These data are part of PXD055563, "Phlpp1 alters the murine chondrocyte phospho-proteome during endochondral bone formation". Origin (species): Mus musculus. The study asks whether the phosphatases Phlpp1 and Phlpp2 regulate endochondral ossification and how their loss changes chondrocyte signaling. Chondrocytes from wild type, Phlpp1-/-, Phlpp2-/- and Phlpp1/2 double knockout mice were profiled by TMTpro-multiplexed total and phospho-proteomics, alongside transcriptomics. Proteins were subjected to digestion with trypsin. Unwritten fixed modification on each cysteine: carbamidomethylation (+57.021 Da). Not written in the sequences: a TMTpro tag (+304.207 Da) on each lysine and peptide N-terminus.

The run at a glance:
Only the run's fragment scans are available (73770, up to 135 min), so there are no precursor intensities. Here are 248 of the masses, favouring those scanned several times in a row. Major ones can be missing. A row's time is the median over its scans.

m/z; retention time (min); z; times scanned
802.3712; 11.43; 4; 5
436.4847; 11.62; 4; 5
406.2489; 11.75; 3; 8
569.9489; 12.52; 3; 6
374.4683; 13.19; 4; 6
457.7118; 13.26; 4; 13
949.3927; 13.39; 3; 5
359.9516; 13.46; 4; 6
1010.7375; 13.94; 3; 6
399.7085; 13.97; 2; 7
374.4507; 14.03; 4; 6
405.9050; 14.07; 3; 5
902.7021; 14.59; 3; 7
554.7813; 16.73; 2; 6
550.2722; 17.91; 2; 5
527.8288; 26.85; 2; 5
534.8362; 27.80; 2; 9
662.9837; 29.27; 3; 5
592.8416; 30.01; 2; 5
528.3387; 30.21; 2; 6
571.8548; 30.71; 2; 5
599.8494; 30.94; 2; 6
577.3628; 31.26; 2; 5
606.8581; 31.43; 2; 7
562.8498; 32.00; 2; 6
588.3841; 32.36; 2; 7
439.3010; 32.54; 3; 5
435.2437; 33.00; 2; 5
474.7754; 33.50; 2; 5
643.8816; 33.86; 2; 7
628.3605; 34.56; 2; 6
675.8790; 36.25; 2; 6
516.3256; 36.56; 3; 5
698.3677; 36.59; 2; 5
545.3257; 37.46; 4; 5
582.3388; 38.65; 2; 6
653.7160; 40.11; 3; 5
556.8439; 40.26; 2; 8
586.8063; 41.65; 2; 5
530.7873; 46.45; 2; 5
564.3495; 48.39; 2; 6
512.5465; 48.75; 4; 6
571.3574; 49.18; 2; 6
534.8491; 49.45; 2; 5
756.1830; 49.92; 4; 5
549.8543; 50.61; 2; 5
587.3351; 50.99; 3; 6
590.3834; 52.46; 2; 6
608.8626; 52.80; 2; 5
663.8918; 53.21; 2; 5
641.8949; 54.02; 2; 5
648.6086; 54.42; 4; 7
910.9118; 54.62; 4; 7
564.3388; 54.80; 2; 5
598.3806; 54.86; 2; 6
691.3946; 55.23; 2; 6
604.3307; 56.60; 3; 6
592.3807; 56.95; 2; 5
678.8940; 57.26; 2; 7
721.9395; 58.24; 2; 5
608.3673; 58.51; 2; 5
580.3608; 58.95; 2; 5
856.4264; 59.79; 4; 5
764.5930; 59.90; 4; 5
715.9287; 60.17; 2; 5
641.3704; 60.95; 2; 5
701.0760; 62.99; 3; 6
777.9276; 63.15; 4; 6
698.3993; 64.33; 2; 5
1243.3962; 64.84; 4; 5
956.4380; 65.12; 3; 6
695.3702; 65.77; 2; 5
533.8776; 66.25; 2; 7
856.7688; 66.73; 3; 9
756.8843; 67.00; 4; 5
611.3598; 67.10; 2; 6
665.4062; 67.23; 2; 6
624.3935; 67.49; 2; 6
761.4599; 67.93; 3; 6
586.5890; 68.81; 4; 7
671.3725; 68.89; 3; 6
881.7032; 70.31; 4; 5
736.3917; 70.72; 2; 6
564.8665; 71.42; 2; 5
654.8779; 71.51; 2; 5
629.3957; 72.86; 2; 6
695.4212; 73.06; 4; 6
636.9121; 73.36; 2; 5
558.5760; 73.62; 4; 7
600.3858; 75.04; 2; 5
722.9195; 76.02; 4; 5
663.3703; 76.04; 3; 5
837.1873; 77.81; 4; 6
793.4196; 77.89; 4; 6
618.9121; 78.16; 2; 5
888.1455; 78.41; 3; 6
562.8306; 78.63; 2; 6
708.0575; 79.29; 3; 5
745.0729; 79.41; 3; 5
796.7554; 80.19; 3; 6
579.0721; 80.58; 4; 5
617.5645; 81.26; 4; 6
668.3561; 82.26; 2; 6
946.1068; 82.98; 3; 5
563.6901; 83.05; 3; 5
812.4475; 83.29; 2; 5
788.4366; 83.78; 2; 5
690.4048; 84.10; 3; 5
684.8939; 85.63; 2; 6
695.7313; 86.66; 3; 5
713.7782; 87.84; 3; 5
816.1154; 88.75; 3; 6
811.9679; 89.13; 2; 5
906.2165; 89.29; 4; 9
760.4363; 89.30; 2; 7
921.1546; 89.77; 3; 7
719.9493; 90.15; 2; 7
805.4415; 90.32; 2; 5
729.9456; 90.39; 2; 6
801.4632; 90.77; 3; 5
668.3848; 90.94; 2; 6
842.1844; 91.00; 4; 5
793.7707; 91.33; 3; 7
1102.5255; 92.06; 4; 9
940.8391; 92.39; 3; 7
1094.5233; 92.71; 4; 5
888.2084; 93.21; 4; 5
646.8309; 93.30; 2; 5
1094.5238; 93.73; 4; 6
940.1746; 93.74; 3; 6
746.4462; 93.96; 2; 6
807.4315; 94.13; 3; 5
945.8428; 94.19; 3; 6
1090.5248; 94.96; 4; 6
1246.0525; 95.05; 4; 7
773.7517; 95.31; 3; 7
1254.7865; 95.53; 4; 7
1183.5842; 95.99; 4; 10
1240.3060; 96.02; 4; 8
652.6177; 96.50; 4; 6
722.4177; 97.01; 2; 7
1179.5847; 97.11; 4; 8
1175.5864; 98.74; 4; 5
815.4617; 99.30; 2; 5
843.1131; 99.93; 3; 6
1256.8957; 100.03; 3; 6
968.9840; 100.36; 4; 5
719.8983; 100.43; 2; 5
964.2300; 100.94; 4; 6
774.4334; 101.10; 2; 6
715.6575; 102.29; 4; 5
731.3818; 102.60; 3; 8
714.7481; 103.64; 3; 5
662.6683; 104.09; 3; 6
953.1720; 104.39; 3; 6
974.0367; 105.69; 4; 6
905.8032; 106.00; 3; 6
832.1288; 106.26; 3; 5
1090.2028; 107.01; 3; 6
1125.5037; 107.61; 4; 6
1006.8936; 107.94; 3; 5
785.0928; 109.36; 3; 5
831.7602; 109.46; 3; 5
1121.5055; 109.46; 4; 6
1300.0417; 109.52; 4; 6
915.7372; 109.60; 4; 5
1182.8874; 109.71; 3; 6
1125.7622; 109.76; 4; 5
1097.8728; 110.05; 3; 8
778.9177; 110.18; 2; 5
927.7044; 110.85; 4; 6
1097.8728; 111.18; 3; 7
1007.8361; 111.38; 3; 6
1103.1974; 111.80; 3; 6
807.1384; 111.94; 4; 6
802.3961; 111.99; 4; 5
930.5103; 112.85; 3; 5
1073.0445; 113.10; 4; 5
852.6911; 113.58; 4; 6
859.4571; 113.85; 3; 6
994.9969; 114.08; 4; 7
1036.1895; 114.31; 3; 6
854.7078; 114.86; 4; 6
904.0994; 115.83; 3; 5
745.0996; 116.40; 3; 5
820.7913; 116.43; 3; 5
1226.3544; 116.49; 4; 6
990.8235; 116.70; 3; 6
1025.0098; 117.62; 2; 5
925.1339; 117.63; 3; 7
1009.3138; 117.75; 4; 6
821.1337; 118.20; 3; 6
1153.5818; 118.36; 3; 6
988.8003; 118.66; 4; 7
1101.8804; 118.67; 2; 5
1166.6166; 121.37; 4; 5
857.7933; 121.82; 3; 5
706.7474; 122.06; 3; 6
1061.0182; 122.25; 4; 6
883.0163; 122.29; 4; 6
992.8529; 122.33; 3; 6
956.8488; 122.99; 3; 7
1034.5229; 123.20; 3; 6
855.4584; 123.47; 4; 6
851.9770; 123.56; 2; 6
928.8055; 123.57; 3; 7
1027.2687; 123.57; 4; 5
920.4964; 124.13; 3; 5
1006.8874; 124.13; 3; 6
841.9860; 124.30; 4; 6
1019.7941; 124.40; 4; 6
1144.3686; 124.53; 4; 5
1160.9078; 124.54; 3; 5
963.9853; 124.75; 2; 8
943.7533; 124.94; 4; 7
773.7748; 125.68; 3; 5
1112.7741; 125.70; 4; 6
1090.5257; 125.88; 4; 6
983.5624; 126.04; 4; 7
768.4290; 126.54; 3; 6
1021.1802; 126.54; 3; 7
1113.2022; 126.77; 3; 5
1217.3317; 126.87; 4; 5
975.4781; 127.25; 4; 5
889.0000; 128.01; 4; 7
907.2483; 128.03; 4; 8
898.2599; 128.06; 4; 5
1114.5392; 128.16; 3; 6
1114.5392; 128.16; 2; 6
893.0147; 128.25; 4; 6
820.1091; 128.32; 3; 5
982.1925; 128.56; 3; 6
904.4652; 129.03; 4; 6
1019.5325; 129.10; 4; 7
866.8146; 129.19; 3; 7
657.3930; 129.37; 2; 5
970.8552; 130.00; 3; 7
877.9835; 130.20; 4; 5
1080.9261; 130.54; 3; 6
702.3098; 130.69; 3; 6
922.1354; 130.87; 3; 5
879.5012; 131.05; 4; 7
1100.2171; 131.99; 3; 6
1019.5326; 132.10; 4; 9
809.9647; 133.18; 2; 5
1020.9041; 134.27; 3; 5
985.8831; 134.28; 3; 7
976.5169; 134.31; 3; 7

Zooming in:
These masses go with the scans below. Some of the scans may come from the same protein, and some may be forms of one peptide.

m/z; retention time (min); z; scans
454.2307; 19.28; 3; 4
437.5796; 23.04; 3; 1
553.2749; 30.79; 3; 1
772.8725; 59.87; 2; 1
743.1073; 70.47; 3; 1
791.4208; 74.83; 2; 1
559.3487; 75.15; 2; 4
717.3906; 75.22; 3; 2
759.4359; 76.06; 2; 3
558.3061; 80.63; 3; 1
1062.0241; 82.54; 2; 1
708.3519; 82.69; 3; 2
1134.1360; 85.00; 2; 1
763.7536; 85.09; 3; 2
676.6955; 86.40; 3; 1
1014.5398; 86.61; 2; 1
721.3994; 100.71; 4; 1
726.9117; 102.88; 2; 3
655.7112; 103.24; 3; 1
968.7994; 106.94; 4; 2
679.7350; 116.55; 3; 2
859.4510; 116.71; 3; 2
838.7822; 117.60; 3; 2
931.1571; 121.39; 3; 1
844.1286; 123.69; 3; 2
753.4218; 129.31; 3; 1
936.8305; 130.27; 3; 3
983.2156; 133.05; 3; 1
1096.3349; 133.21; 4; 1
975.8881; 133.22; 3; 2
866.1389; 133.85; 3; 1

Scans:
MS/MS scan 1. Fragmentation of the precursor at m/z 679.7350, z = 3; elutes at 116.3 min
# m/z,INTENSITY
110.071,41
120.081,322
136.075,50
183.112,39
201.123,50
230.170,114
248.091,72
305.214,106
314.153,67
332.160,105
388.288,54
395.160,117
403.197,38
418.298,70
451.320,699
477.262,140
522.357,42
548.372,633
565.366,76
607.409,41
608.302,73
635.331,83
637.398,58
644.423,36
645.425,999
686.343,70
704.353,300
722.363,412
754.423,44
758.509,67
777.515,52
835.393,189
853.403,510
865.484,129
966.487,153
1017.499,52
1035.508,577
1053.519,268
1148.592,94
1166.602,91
Top candidate: GN[+0.9840]GTSMISLIIPPK
Certainty: 0.98
Source protein: Eukaryotic peptide chain release factor subunit 1 (Etf1, Q8BWY3)
Peak annotations:
183.11 → int IS-H2O
201.12 → int IS
305.21 → cleaved tag
451.32 → y1
477.26 → b2
548.37 → y2
635.33 → b4
645.43 → y3
704.35 → b5-H2O
722.36 → b5
758.51 → y4
835.39 → b6-H2O
853.40 → b6
966.49 → b7
1035.51 → b8-H2O
1053.52 → b8
1148.59 → b9-H2O
1166.60 → b9

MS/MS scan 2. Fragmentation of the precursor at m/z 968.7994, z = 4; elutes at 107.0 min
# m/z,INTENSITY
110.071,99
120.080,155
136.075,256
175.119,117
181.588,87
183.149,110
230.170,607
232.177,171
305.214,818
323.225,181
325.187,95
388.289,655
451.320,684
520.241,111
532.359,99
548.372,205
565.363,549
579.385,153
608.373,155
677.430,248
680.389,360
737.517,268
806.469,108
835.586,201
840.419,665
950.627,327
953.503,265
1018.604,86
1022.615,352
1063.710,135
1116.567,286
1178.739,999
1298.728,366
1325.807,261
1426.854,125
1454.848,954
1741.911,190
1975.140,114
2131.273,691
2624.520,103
Top candidate: KVNIDFEPFKPINTSLYLCDNK
Certainty: 0.99
Source protein: Eukaryotic peptide chain release factor subunit 1 (Etf1, Q8BWY3)
Peak annotations:
120.08 → imm. F
136.08 → imm. Y
305.21 → cleaved tag
325.19 → int PIN
451.32 → y1
532.36 → b4^2+
565.36 → y2
677.43 → int PFK
680.39 → y3
737.52 → b1
806.47 → int EPFK
840.42 → y4
950.63 → b3
953.50 → y5
1063.71 → b4
1116.57 → y6
1178.74 → b5
1325.81 → b6
1426.85 → a7
1454.85 → b7
1741.91 → y12
2131.27 → b10

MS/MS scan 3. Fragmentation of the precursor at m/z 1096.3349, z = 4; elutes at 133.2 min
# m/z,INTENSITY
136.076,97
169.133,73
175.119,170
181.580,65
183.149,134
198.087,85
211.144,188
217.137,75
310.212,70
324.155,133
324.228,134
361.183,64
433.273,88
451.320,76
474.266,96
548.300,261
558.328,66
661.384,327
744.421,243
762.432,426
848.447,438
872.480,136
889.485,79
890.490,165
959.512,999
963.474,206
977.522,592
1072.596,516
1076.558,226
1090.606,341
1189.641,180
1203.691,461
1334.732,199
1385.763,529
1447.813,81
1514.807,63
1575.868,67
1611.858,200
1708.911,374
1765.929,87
Top candidate: QDLTQSLIMIQPILYAYSFSGPPEPVLLDSSSILADR
Certainty: 0.99
Source protein: Protein transport protein Sec23A (Sec23a, Q01405)
Peak annotations:
136.08 → imm. Y
175.12 → y1
183.15 → int PI-CO
211.14 → int PI
310.21 → int PVL
324.16 → int PPE
324.23 → int PIL
361.18 → y3
433.27 → b1
474.27 → y4
548.30 → b2
558.33 → int PILYA
661.38 → b3
744.42 → b4-H2O
762.43 → b4
848.45 → y8
872.48 → b5-H2O
890.49 → b5
959.51 → b6-H2O
963.47 → y9
977.52 → b6
1072.60 → b7-H2O
1076.56 → y10
1090.61 → b7
1189.64 → y11
1203.69 → b8
1334.73 → b9
1385.76 → y13
1447.81 → b10
1514.81 → y14
1575.87 → b11
1611.86 → y15
1708.91 → y16
1765.93 → y17

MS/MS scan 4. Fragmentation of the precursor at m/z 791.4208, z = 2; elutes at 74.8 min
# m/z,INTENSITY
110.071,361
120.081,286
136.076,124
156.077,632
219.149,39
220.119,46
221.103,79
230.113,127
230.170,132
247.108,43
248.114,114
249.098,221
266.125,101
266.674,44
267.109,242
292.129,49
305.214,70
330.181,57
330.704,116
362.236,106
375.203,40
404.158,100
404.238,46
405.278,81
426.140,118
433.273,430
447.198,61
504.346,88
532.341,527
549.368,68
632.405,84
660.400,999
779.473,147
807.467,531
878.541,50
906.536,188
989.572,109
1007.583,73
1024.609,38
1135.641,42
Top candidate: GAVQFVTQYQH
Certainty: 0.99
Source protein: Protein transport protein Sec23A (Sec23a, Q01405)
Peak annotations:
110.07 → imm. H
120.08 → imm. F
136.08 → imm. Y
156.08 → y1
230.11 → int TQ
266.13 → y2-H2O
267.11 → y2-NH3
292.13 → int QY
305.21 → cleaved tag
362.24 → b1
375.20 → int VQF
405.28 → a2
433.27 → b2
447.20 → y3
504.35 → a3
532.34 → b3
632.41 → a4
660.40 → b4
779.47 → a5
807.47 → b5
878.54 → a6
906.54 → b6
989.57 → b7-H2O
1007.58 → b7
1135.64 → b8

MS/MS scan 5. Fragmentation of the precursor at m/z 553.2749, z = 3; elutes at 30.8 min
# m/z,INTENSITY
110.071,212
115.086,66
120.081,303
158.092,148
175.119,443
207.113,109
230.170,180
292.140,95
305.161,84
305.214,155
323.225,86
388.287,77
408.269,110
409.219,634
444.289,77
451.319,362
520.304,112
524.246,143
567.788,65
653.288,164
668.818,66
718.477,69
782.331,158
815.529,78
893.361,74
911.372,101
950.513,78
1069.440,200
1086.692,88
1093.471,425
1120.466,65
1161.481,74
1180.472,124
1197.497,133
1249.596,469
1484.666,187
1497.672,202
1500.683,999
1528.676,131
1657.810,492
Top candidate: RQGTEEEDSFR
Certainty: 0.99
Source protein: Protein mono-ADP-ribosyltransferase PARP3 (Parp3, Q3ULW8)
Peak annotations:
120.08 → imm. F
158.09 → y1-NH3
175.12 → y1
305.16 → y2-NH3
305.21 → cleaved tag
409.22 → y3
524.25 → y4
567.79 → b7^2+
653.29 → y5
668.82 → b9^2+
782.33 → y6
893.36 → y7-H2O
911.37 → y7
1069.44 → y9
1180.47 → y10-NH3
1197.50 → y10
1249.60 → b8
1657.81 → prec

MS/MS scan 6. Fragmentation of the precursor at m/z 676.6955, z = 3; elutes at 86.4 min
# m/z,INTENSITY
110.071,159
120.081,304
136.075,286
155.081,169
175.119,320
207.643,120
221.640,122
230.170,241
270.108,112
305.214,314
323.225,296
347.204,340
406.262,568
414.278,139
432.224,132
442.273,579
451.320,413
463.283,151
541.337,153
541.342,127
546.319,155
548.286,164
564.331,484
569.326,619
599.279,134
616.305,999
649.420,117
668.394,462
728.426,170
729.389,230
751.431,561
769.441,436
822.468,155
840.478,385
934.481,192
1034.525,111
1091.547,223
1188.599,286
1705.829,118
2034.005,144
Top candidate: TYVTAPGTGFLPGDTAR
Certainty: 0.99
Source protein: tRNA N6-adenosine threonylcarbamoyltransferase (Osgep, Q8BWU5)
Peak annotations:
120.08 → imm. F
136.08 → imm. Y
155.08 → int PG
175.12 → y1
270.11 → int PGD
305.21 → cleaved tag
347.20 → y3
406.26 → b1
569.33 → b2
599.28 → y6-NH3
616.31 → y6
668.39 → b3
729.39 → y7
751.43 → b4-H2O
769.44 → b4
822.47 → b5-H2O
840.48 → b5
1034.53 → y10
1091.55 → y11
1188.60 → y12

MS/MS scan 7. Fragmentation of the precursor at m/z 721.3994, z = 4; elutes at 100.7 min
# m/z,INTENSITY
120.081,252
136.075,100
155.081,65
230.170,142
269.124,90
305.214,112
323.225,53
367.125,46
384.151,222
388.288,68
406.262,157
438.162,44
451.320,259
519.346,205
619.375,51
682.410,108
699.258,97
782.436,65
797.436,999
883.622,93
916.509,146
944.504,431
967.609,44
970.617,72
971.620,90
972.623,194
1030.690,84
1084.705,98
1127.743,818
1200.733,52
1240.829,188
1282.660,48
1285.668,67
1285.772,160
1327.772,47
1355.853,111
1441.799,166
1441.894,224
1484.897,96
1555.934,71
Top candidate: TLYDFPGNDAEDLPFKK
Certainty: 0.99
Source protein: Crk-like protein (Crkl, P47941)
Peak annotations:
120.08 → imm. F
136.08 → imm. Y
155.08 → int PG
269.12 → int PGN
305.21 → cleaved tag
384.15 → int PGND
406.26 → b1
451.32 → y1
519.35 → b2
682.41 → b3
797.44 → b4
883.62 → y2
916.51 → a5
944.50 → b5
1030.69 → y3
1127.74 → y4
1240.83 → y5
1355.85 → y6
1441.80 → prec^2+
1484.90 → y7
1555.93 → y8

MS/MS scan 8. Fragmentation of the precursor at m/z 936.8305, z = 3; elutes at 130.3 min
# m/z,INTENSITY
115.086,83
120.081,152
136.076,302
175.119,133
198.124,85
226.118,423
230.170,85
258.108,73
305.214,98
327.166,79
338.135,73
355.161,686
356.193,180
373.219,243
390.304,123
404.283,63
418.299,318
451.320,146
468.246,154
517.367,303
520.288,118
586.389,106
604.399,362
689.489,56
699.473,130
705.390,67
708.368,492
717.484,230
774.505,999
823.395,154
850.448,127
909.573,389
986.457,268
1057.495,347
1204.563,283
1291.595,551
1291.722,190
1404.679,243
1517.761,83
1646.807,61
Top candidate: LVSIGYPQELLSFAYDSTFPTR
Certainty: 0.99
Source protein: Cytosolic purine 5'-nucleotidase (Nt5c2, Q3V1L4)
Peak annotations:
120.08 → imm. F
136.08 → imm. Y
175.12 → y1
198.12 → int PQ-CO
226.12 → int PQ
258.11 → int QE
305.21 → cleaved tag
355.16 → int PQE
356.19 → y3-NH3
373.22 → y3
390.30 → a1
418.30 → b1
468.25 → int PQEL
517.37 → b2
520.29 → y4
586.39 → b3-H2O
604.40 → b3
689.49 → a4
699.47 → b4-H2O
708.37 → y6
717.48 → b4
774.51 → b5
823.40 → y7
986.46 → y8
1057.50 → y9
1204.56 → y10
1291.60 → y11
1291.72 → b9
1404.68 → y12
1517.76 → y13
1646.81 → y14

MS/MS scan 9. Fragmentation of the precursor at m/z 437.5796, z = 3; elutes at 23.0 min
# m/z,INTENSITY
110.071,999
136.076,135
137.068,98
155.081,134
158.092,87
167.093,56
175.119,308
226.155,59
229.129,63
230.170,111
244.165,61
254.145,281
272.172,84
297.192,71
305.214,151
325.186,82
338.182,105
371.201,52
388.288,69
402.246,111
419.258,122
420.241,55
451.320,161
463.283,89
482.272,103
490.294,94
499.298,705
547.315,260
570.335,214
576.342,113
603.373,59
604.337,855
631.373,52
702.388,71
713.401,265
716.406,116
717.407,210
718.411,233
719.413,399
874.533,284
Top candidate: GGAGGHAPGVAR
Certainty: 0.99
Source protein: Heterogeneous nuclear ribonucleoprotein M (Hnrnpm, Q9D0E1)
Peak annotations:
110.07 → imm. H
155.08 → int PG
158.09 → y1-NH3
175.12 → y1
229.13 → y2-NH3
305.21 → cleaved tag
325.19 → int APGV
371.20 → b6^2+
402.25 → y4
419.26 → b2
482.27 → y5-NH3
490.29 → b3
499.30 → y5
547.32 → b4
570.34 → y6
576.34 → a5
604.34 → b5

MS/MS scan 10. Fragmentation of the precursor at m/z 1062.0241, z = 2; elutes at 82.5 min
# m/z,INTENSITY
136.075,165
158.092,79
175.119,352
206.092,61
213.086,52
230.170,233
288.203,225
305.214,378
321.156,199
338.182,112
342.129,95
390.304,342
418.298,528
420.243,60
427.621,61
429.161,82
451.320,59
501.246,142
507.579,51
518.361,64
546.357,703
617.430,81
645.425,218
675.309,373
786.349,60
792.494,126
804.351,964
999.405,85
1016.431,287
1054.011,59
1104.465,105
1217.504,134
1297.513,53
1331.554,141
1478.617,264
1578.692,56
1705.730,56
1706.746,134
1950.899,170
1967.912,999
Top candidate: LQVFNNSPDESSYYR
Certainty: 0.99
Source protein: Protein transport protein Sec23A (Sec23a, Q01405) (or a close relative)
Peak annotations:
136.08 → imm. Y
158.09 → y1-NH3
175.12 → y1
213.09 → int PD
305.21 → cleaved tag
321.16 → y2-NH3
338.18 → y2
342.13 → int PDE
390.30 → a1
418.30 → b1
429.16 → int SPDE
501.25 → y3
518.36 → a2
546.36 → b2
617.43 → a3
645.43 → b3
675.31 → y5
792.49 → b4
804.35 → y6
999.41 → y8-NH3
1016.43 → y8
1217.50 → y10
1331.55 → y11
1478.62 → y12
1705.73 → y14

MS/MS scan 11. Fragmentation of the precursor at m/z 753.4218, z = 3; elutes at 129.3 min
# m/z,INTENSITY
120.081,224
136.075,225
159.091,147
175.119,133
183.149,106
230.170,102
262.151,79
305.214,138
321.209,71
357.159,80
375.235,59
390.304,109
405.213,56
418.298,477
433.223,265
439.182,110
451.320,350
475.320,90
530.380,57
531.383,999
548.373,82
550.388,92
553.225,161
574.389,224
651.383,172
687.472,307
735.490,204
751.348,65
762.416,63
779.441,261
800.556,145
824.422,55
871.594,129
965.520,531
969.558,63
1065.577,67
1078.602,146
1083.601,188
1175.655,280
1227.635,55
Top candidate: LLPPEDNPLWQYLLSR
Certainty: 0.99
Source protein: Catechol O-methyltransferase domain-containing protein 1 (Comtd1, Q8BIG7)
Peak annotations:
136.08 → imm. Y
159.09 → imm. W
175.12 → y1
262.15 → y2
305.21 → cleaved tag
375.24 → y3
390.30 → a1
405.21 → int QYL
418.30 → b1
439.18 → int PPED
531.38 → b2
553.23 → int PPEDN
651.38 → y5
762.42 → y6-NH3
779.44 → y6
965.52 → y7
969.56 → b6
1078.60 → y8
1083.60 → b7
1175.66 → y9

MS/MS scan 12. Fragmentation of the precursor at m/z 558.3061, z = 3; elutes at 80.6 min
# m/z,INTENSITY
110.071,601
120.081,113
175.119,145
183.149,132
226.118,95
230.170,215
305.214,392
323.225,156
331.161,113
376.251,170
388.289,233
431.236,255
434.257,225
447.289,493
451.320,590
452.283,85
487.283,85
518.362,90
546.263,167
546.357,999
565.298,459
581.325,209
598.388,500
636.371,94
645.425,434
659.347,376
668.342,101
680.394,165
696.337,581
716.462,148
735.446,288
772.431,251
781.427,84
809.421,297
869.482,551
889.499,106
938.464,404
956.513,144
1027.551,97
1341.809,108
Top candidate: EMMLEHFK
Certainty: 0.99
Source protein: DnaJ heat shock protein family (Hsp40) member C13 (Dnajc13, D4AFX7)
Peak annotations:
110.07 → imm. H
120.08 → imm. F
305.21 → cleaved tag
434.26 → b1
451.32 → y1
565.30 → b2
598.39 → y2
668.34 → a3
696.34 → b3
735.45 → y3
781.43 → a4
809.42 → b4
938.46 → b5

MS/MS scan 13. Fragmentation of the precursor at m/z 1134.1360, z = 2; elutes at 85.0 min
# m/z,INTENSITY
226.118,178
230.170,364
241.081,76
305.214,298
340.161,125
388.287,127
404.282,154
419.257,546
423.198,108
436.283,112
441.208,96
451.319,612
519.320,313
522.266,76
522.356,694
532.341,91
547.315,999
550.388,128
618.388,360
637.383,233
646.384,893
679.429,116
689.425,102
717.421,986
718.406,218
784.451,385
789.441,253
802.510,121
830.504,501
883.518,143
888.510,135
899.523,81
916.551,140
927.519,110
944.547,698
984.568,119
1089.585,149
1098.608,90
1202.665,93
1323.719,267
Top candidate: NQVALNPQNTVFDAK
Certainty: 0.99
Source protein: Heat shock 70 kDa protein 1A (Hspa1a, Q61696) (or a close relative)
Peak annotations:
226.12 → int PQ
305.21 → cleaved tag
340.16 → int NPQ
419.26 → b1
441.21 → int PQNT
451.32 → y1
519.32 → a2
522.36 → y2
547.32 → b2
618.39 → a3
637.38 → y3
646.38 → b3
689.43 → a4
717.42 → b4
784.45 → y4
802.51 → a5
830.50 → b5
883.52 → y5
916.55 → a6
927.52 → b6-NH3
944.55 → b6
984.57 → y6
1098.61 → y7
1323.72 → y9

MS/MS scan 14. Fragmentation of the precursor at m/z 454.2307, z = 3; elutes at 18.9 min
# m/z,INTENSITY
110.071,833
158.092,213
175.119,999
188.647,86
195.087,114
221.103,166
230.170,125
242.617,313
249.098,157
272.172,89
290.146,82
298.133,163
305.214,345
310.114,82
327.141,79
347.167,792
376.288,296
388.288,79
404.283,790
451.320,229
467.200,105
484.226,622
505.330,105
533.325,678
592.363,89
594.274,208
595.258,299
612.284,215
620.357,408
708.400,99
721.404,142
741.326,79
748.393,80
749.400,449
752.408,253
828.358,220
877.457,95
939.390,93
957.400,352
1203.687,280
Top candidate: VESEQHGDR
Certainty: 0.99
Source protein: DnaJ heat shock protein family (Hsp40) member C13 (Dnajc13, D4AFX7)
Peak annotations:
110.07 → imm. H
158.09 → y1-NH3
175.12 → y1
195.09 → int HG
242.62 → y4^2+
290.15 → y2
298.13 → y5-NH3^2+
305.21 → cleaved tag
310.11 → int HGD
347.17 → y3
376.29 → a1
404.28 → b1
467.20 → y4-NH3
484.23 → y4
505.33 → a2
533.33 → b2
592.36 → a3
594.27 → y5-H2O
595.26 → y5-NH3
612.28 → y5
620.36 → b3
721.40 → a4
741.33 → y6
749.40 → b4
828.36 → y7
877.46 → b5
939.39 → y8-H2O
957.40 → y8

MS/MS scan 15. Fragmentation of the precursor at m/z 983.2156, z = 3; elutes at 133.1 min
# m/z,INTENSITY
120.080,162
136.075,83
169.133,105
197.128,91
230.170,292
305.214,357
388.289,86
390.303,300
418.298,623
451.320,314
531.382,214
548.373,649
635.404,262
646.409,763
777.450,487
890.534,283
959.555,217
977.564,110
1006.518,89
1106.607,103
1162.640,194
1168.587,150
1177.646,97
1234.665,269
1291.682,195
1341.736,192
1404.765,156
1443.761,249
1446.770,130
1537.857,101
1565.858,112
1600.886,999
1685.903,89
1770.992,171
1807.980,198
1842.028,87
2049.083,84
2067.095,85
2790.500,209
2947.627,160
Top candidate: LIDMLSEAGLPVIEATSFVSPK, carrying a sodium ion in place of a proton (+21.982 Da) at an undetermined site
Certainty: 0.90
Source protein: Hydroxymethylglutaryl-CoA lyase, mitochondrial (Hmgcl, P38060)
Peak annotations:
120.08 → imm. F
169.13 → int PV-CO
197.13 → int PV
305.21 → cleaved tag
390.30 → a1
418.30 → b1
451.32 → y1
531.38 → b2
548.37 → y2
635.40 → y3
646.41 → b3
777.45 → b4
890.53 → b5
959.56 → b6-H2O
977.56 → b6
1106.61 → b7
1177.65 → b8
1234.67 → b9
1291.68 → y9
1404.77 → y10
1600.89 → y12
1770.99 → y14
1807.98 → b14
1842.03 → y15
2049.08 → b17-H2O
2067.10 → b17
2947.63 → prec

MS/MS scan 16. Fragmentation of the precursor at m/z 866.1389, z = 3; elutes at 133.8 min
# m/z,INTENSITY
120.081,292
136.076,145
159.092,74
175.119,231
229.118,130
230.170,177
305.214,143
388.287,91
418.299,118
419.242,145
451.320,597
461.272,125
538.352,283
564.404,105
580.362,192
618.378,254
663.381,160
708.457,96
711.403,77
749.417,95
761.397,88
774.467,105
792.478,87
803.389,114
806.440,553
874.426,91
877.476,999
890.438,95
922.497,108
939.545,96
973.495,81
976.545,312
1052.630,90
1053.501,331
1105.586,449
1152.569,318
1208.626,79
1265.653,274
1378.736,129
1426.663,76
Top candidate: ALEMGAVEILIVYENLDIMR
Certainty: 0.98
Source protein: Eukaryotic peptide chain release factor subunit 1 (Etf1, Q8BWY3)
Peak annotations:
136.08 → imm. Y
175.12 → y1
229.12 → int VE
305.21 → cleaved tag
419.24 → y3
618.38 → b3
749.42 → b4
761.40 → y6
806.44 → b5
877.48 → b6
890.44 → y7
976.55 → b7
1053.50 → y8
1105.59 → b8
1152.57 → y9
1265.65 → y10
1378.74 → y11

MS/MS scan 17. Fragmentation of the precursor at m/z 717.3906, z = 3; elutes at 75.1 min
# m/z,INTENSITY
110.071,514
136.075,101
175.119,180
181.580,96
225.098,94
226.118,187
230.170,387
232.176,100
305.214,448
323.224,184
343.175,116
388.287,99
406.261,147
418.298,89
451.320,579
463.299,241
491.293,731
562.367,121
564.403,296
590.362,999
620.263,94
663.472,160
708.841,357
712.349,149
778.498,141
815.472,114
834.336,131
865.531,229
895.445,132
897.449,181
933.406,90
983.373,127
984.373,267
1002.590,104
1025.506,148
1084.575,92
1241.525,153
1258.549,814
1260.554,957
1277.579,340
Top candidate: WVPQM[+15.9949]ADHSDVLK
Certainty: 0.99
Source protein: Hydroxymethylglutaryl-CoA lyase, mitochondrial (Hmgcl, P38060)
Peak annotations:
110.07 → imm. H
225.10 → int HS
226.12 → int PQ
305.21 → cleaved tag
451.32 → y1
463.30 → a1
491.29 → b1
562.37 → a2
564.40 → y2
590.36 → b2
663.47 → y3
778.50 → y4
815.47 → b4
865.53 → y5
1002.59 → y6
1084.58 → b7-CH4SO

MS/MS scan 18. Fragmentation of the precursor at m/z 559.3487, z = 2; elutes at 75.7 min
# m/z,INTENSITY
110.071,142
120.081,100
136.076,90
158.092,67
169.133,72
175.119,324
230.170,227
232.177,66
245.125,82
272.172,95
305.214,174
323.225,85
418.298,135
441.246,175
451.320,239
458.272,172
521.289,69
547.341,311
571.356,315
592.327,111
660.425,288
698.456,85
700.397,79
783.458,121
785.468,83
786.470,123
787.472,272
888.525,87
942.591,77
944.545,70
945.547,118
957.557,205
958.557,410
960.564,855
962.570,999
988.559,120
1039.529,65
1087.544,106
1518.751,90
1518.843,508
Top candidate: LEIPVSR
Certainty: 0.99
Source protein: Tight junction-associated protein 1 (Tjap1, Q9DCD5)
Peak annotations:
158.09 → y1-NH3
175.12 → y1
245.13 → y2-NH3
305.21 → cleaved tag
418.30 → b1
441.25 → y4-NH3
458.27 → y4
547.34 → b2
571.36 → y5
660.43 → b3
700.40 → y6

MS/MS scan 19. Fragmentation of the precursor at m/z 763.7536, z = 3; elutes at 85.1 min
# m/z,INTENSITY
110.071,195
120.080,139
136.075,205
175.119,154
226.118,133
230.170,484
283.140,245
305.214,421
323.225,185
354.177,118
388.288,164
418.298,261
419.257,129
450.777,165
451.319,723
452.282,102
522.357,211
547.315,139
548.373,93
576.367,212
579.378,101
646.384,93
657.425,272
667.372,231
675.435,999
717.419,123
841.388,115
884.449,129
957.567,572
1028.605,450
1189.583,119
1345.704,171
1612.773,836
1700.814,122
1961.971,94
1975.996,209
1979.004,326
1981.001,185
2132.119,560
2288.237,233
Compared with scan 13, this peptide measures about 21.98 Da heavier. Recurring here: that scan's b1, b2, b3, b4, y1 and y2. Shifted by that mass: that scan's y9 to 1345.70.
Top candidate: NQVALNPQNTVFDAK plus a sodium ion in place of a proton (+21.982 Da), site not determined
Certainty: 0.90
Source protein: Heat shock 70 kDa protein 1A (Hspa1a, Q61696) (or a close relative)
Peak annotations:
120.08 → imm. F
305.21 → cleaved tag
419.26 → b1
451.32 → y1
522.36 → y2
547.32 → b2
646.38 → b3
717.42 → b4
1345.70 → y9

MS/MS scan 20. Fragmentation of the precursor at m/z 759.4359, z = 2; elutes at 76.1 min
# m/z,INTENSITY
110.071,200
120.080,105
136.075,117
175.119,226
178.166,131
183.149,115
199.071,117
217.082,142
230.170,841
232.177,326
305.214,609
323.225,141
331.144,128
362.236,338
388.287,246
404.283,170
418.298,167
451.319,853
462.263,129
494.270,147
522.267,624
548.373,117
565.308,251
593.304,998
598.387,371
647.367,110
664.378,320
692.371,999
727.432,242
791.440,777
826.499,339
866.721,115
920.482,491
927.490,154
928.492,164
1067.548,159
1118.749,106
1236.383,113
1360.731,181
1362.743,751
Top candidate: GCAVVEFK
Certainty: 0.99
Source protein: Heterogeneous nuclear ribonucleoprotein M (Hnrnpm, Q9D0E1)
Peak annotations:
120.08 → imm. F
305.21 → cleaved tag
331.14 → int CAV
362.24 → b1
451.32 → y1
494.27 → a2
522.27 → b2
565.31 → a3
593.30 → b3
598.39 → y2
664.38 → a4
692.37 → b4
727.43 → y3
791.44 → b5
826.50 → y4
920.48 → b6
1067.55 → b7

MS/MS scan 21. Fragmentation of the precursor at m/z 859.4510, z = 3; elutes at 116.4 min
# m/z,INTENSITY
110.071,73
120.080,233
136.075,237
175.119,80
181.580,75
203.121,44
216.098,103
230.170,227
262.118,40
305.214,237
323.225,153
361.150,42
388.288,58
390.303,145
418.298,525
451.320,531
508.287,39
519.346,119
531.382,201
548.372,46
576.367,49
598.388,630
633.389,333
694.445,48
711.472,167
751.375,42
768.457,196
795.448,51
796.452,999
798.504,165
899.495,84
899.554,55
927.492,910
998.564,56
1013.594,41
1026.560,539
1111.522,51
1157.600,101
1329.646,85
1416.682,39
Top candidate: LTGGYMVMGDSFNTSLFK
Certainty: 0.99
Source protein: Protein transport protein Sec23A (Sec23a, Q01405)
Peak annotations:
120.08 → imm. F
136.08 → imm. Y
216.10 → int NT
262.12 → int FN
305.21 → cleaved tag
390.30 → a1
418.30 → b1
451.32 → y1
519.35 → b2
548.37 → a3
576.37 → b3
598.39 → y2
633.39 → b4
694.45 → y3-NH3
711.47 → y3
768.46 → a5
796.45 → b5
798.50 → y4
899.50 → a6
899.55 → y5
927.49 → b6
998.56 → a7
1013.59 → y6
1026.56 → b7
1157.60 → b8
1329.65 → b10
1416.68 → b11

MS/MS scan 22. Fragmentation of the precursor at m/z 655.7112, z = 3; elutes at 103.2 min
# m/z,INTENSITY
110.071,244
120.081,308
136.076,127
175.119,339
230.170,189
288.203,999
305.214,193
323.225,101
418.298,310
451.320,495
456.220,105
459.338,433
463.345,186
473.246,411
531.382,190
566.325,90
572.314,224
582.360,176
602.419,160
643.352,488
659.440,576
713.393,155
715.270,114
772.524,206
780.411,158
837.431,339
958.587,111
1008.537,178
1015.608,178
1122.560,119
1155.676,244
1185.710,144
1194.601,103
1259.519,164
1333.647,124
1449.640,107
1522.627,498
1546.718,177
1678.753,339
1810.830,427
Top candidate: LLAGLADGLGHAVPNSR
Certainty: 0.99
Source protein: Large ribosomal subunit protein mL50 (Mrpl50, Q8VDT9)
Peak annotations:
110.07 → imm. H
175.12 → y1
305.21 → cleaved tag
418.30 → b1
456.22 → y4-NH3
473.25 → y4
531.38 → b2
572.31 → y5
602.42 → b3
643.35 → y6
659.44 → b4
772.52 → b5
780.41 → y7
837.43 → y8
958.59 → b7
1015.61 → b8
1122.56 → y11
1185.71 → b10

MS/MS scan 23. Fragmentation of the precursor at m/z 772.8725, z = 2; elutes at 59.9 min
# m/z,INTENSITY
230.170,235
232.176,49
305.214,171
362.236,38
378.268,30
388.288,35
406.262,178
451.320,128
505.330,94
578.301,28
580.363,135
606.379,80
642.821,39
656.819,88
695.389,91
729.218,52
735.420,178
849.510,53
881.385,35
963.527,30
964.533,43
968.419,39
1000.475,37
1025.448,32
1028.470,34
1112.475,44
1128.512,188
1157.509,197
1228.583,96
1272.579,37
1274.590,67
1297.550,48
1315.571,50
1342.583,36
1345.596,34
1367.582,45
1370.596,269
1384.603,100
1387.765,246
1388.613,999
Top candidate: GASGSGPTIEEVD and a sodium ion in place of a proton (+21.982 Da), position not fixed by the fragments
Certainty: 0.40
Source protein: Heat shock 70 kDa protein 1A (Hspa1a, Q61696) (or a close relative), if the peptide is right
Peak annotations:
305.21 → cleaved tag
362.24 → b1
881.39 → y8
968.42 → y9
1025.45 → y10
1112.48 → y11

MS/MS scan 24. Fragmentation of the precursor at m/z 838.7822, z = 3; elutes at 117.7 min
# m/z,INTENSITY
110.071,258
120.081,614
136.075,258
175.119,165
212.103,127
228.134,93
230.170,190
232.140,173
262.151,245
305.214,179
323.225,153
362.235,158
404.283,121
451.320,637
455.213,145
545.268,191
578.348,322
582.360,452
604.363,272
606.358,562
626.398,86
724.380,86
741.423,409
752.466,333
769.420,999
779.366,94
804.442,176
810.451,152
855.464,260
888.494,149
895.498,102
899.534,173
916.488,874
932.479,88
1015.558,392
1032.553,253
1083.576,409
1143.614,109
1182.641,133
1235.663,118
Top candidate: GPFYFVQGADTQFGLMK
Certainty: 0.99
Source protein: Serine/threonine-protein phosphatase CPPED1 (Cpped1, Q8BFS6)
Peak annotations:
120.08 → imm. F
136.08 → imm. Y
228.13 → int VQ
305.21 → cleaved tag
362.24 → b1
451.32 → y1
582.36 → y2
606.36 → b3
741.42 → a4
752.47 → y4
769.42 → b4
888.49 → a5
899.53 → y5
916.49 → b5
1015.56 → b6
1143.61 → b7

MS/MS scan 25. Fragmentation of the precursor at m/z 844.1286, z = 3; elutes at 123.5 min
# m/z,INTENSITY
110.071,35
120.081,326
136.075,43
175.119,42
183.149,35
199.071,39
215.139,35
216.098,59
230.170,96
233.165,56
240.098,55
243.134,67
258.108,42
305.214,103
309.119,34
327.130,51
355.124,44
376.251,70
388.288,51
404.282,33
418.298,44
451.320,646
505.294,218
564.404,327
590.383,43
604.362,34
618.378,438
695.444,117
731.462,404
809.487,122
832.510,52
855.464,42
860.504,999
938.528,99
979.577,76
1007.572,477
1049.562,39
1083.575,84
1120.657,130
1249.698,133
Top candidate: AELLEFLESQQENMIK
Certainty: 0.99
Source protein: DnaJ heat shock protein family (Hsp40) member C13 (Dnajc13, D4AFX7)
Peak annotations:
120.08 → imm. F
215.14 → int EL-CO
216.10 → int SQ
240.10 → int QE-H2O
243.13 → int EL
258.11 → int QE
305.21 → cleaved tag
376.25 → b1
451.32 → y1
505.29 → b2
564.40 → y2
590.38 → a3
618.38 → b3
695.44 → y3
731.46 → b4
809.49 → y4
832.51 → a5
860.50 → b5
938.53 → y5
979.58 → a6
1007.57 → b6
1049.56 → y6-NH3
1120.66 → b7
1249.70 → b8

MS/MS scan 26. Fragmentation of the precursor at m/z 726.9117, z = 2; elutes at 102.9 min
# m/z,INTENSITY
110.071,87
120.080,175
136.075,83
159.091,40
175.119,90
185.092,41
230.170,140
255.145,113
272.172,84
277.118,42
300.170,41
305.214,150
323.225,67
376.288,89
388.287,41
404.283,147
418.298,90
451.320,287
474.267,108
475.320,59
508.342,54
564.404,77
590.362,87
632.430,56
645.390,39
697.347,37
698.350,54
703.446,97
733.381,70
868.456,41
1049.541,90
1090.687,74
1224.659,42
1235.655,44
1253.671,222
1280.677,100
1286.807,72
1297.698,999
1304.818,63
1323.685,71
Top candidate: VWLFETTPR
Certainty: 0.99
Source protein: Lysophospholipid acyltransferase 5 (Lpcat3, Q91V01)
Peak annotations:
120.08 → imm. F
159.09 → imm. W
175.12 → y1
255.15 → y2-NH3
272.17 → y2
305.21 → cleaved tag
376.29 → a1
404.28 → b1
474.27 → y4
590.36 → b2
703.45 → b3
1049.54 → y8

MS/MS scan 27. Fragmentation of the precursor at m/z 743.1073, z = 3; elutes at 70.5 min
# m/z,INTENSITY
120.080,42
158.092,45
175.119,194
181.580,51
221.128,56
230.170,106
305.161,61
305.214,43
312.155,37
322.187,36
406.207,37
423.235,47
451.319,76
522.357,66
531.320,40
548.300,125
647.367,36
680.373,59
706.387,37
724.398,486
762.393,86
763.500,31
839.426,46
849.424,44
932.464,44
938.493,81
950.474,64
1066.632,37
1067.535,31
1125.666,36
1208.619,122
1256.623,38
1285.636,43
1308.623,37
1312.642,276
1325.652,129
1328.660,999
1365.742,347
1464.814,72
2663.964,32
Top candidate: SRPPPINSPDVLQAK
Certainty: 0.90
Source protein: Protein mono-ADP-ribosyltransferase PARP3 (Parp3, Q3ULW8)
Peak annotations:
305.21 → cleaved tag
312.16 → int PDV
451.32 → y1
522.36 → y2
531.32 → b2-NH3
724.40 → b11-NH3^2+
763.50 → y4
1066.63 → b7
1365.74 → b10
1464.81 → b11
Probable second peptide in the scan: NEVDSTLTFR (2+, m/z 743.40): y1 175.12, y2 322.19, y3 423.24, b2 548.30, b3 647.37, b4 762.39, y7 839.43, b5 849.42, y8 938.49, b6 950.47, y9 1067.54

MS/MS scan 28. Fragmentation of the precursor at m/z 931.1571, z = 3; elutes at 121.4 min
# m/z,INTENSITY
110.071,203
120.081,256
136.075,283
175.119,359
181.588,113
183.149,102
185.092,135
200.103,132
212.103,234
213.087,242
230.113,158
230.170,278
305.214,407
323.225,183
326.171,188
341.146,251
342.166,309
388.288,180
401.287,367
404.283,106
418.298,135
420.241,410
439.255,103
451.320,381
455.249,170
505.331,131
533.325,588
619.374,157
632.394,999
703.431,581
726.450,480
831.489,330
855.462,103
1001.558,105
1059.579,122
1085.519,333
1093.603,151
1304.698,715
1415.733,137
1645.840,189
Top candidate: DLVAQTSQPDQPNYGFPLDLLR
Certainty: 0.90
Source protein: Protein FAM91A1 (Fam91a1, Q3UVG3)
Peak annotations:
120.08 → imm. F
136.08 → imm. Y
175.12 → y1
185.09 → int PD-CO
200.10 → int AQ
212.10 → int PN
213.09 → int PD
230.11 → int QT
305.21 → cleaved tag
326.17 → int PLD
341.15 → int QPD
401.29 → y3
420.24 → b1
439.26 → int PLDL
505.33 → a2
533.33 → b2
632.39 → b3
703.43 → b4
726.45 → y6
831.49 → b5
1001.56 → b7-H2O
1093.60 → y9
1304.70 → y11
1415.73 → y12-NH3

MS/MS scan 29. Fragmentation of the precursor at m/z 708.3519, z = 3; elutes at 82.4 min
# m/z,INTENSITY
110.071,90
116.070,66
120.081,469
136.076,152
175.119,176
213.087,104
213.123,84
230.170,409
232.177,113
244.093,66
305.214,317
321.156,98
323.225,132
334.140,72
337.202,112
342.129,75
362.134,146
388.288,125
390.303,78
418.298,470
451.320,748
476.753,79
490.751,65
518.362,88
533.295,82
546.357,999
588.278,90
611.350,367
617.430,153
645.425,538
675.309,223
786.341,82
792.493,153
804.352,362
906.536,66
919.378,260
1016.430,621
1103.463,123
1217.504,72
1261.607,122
The same neutral mass as scan 10, at another charge and at about the same time. Shared peaks include that scan's b2, b3, b4, y1, y5, y6, y8 and y10.
Top candidate: LQVFNNSPDESSYYR
Certainty: 0.99
Source protein: Protein transport protein Sec23A (Sec23a, Q01405) (or a close relative)
Peak annotations:
120.08 → imm. F
136.08 → imm. Y
175.12 → y1
213.09 → int PD
305.21 → cleaved tag
321.16 → y2-NH3
342.13 → int PDE
390.30 → a1
418.30 → b1
518.36 → a2
546.36 → b2
588.28 → y4
617.43 → a3
645.43 → b3
675.31 → y5
786.34 → y6-H2O
792.49 → b4
804.35 → y6
906.54 → b5
919.38 → y7
1016.43 → y8
1103.46 → y9
1217.50 → y10

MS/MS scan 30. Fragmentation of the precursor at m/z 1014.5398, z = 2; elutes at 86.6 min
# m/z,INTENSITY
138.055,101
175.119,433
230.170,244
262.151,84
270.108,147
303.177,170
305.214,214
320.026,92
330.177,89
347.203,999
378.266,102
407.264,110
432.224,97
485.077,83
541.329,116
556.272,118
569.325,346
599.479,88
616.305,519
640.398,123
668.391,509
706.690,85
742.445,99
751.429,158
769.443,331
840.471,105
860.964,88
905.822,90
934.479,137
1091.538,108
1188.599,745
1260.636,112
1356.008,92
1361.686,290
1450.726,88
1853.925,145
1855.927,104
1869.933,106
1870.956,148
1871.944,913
Same neutral mass as scan 6, at another charge and at about the same time. Shared peaks include that scan's b3, b4, b5, y1, y3, y6, y11 and y12.
Top candidate: TYVTAPGTGFLPGDTAR
Certainty: 0.99
Source protein: tRNA N6-adenosine threonylcarbamoyltransferase (Osgep, Q8BWU5)
Peak annotations:
175.12 → y1
270.11 → int PGD
305.21 → cleaved tag
330.18 → y3-NH3
347.20 → y3
378.27 → a1
541.33 → a2
569.33 → b2
616.31 → y6
640.40 → a3
668.39 → b3
751.43 → b4-H2O
769.44 → b4
840.47 → b5
1091.54 → y11
1188.60 → y12

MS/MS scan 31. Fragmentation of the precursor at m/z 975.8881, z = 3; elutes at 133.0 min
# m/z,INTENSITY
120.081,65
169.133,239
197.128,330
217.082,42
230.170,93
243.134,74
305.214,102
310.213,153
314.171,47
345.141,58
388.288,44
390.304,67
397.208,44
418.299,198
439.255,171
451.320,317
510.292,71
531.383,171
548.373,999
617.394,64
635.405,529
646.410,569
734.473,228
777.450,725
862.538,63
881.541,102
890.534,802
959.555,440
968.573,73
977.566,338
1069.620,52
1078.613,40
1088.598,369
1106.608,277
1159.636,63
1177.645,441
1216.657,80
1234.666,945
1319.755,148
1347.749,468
Against scan 15, the neutral mass is about 21.98 Da lighter. The peaks in common include scan 15's b5, b6, b7, b8, b9, y1, y2 and y3.
Top candidate: LIDMLSEAGLPVIEATSFVSPK
Certainty: 0.99
Source protein: Hydroxymethylglutaryl-CoA lyase, mitochondrial (Hmgcl, P38060)
Peak annotations:
120.08 → imm. F
169.13 → int PV-CO
197.13 → int PV
217.08 → int SE
243.13 → int IE
305.21 → cleaved tag
310.21 → int LPV
314.17 → int IEA
345.14 → int SEAG
390.30 → a1
418.30 → b1
439.26 → int PVIE
451.32 → y1
510.29 → int PVIEA
531.38 → b2
548.37 → y2
617.39 → y3-H2O
635.41 → y3
646.41 → b3
734.47 → y4
777.45 → b4
862.54 → a5
881.54 → y5
890.53 → b5
959.56 → b6-H2O
968.57 → y6
977.57 → b6
1069.62 → y7
1078.61 → a7
1088.60 → b7-H2O
1106.61 → b7
1159.64 → b8-H2O
1177.65 → b8
1216.66 → b9-H2O
1234.67 → b9
1319.76 → a10
1347.75 → b10

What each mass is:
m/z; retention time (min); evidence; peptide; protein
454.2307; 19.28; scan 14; VESEQHGDR; Dnajc13
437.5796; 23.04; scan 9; GGAGGHAPGVAR; Hnrnpm
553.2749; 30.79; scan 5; RQGTEEEDSFR; Parp3
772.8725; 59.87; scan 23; GASGSGPTIEEVD + a sodium ion in place of a proton (+21.982 Da) (site open) (only a guess); Hspa1a (or a close relative), if the peptide is right
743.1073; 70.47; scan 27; SRPPPINSPDVLQAK; Parp3
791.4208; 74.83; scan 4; GAVQFVTQYQH; Sec23a
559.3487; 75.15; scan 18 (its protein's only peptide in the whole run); LEIPVSR; Tjap1 (rests on one peptide)
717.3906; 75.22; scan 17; WVPQM[+15.9949]ADHSDVLK; Hmgcl
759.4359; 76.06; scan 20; GCAVVEFK; Hnrnpm
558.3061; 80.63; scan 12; EMMLEHFK; Dnajc13
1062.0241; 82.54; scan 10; LQVFNNSPDESSYYR; Sec23a (or a close relative)
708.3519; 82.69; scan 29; LQVFNNSPDESSYYR; Sec23a (or a close relative)
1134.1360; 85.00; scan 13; NQVALNPQNTVFDAK; Hspa1a (or a close relative)
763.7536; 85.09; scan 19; NQVALNPQNTVFDAK plus a sodium ion in place of a proton (+21.982 Da), site not determined; Hspa1a (or a close relative)
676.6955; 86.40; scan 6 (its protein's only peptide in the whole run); TYVTAPGTGFLPGDTAR; Osgep (rests on one peptide)
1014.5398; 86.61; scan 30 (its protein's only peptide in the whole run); TYVTAPGTGFLPGDTAR; Osgep (rests on one peptide)
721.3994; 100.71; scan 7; TLYDFPGNDAEDLPFKK; Crkl
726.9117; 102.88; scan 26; VWLFETTPR; Lpcat3
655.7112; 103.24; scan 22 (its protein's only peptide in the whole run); LLAGLADGLGHAVPNSR; Mrpl50 (rests on one peptide)
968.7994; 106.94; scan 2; KVNIDFEPFKPINTSLYLCDNK; Etf1
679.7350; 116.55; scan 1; GN[+0.9840]GTSMISLIIPPK; Etf1
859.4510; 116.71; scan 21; LTGGYMVMGDSFNTSLFK; Sec23a
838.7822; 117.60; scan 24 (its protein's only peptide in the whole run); GPFYFVQGADTQFGLMK; Cpped1 (rests on one peptide)
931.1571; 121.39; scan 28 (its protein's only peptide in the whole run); DLVAQTSQPDQPNYGFPLDLLR; Fam91a1 (rests on one peptide)
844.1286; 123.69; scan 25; AELLEFLESQQENMIK; Dnajc13
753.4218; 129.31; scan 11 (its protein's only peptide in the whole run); LLPPEDNPLWQYLLSR; Comtd1 (rests on one peptide)
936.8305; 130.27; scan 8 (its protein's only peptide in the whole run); LVSIGYPQELLSFAYDSTFPTR; Nt5c2 (rests on one peptide)
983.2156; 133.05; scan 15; LIDMLSEAGLPVIEATSFVSPK + a sodium ion in place of a proton (+21.982 Da) (site open); Hmgcl
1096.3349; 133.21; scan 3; QDLTQSLIMIQPILYAYSFSGPPEPVLLDSSSILADR; Sec23a
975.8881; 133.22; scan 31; LIDMLSEAGLPVIEATSFVSPK; Hmgcl
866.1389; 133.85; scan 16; ALEMGAVEILIVYENLDIMR; Etf1

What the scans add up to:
- Scans 1, 2 and 16: 3 peptides of Eukaryotic peptide chain release factor subunit 1 (Etf1, Q8BWY3). These scans cover residues 29-42, 109-130 and 311-330 of its 437 residues.
- Scans 3, 4, 10, 21 and 29: 4 peptides of Protein transport protein Sec23A (Sec23a, Q01405). These scans cover residues 366-383, 477-487, 590-604 and 610-646 of its 765 residues. 1 of the peptides could also come from a close relative.
- Scans 5 and 27: 2 peptides of Protein mono-ADP-ribosyltransferase PARP3 (Parp3, Q3ULW8). These scans cover residues 18-28 and 267-281 of its 533 residues.
- Scans 9 and 20: 2 peptides of Heterogeneous nuclear ribonucleoprotein M (Hnrnpm, Q9D0E1). These scans cover residues 112-119 and 638-649 of its 729 residues.
- Scans 12, 14 and 25: 3 peptides of DnaJ heat shock protein family (Hsp40) member C13 (Dnajc13, D4AFX7). These scans cover residues 1655-1670, 1742-1750 and 1949-1956 of its 2248 residues.
- Scans 15, 17 and 31: 2 peptides of Hydroxymethylglutaryl-CoA lyase, mitochondrial (Hmgcl, P38060). These scans cover residues 59-93 of its 325 residues.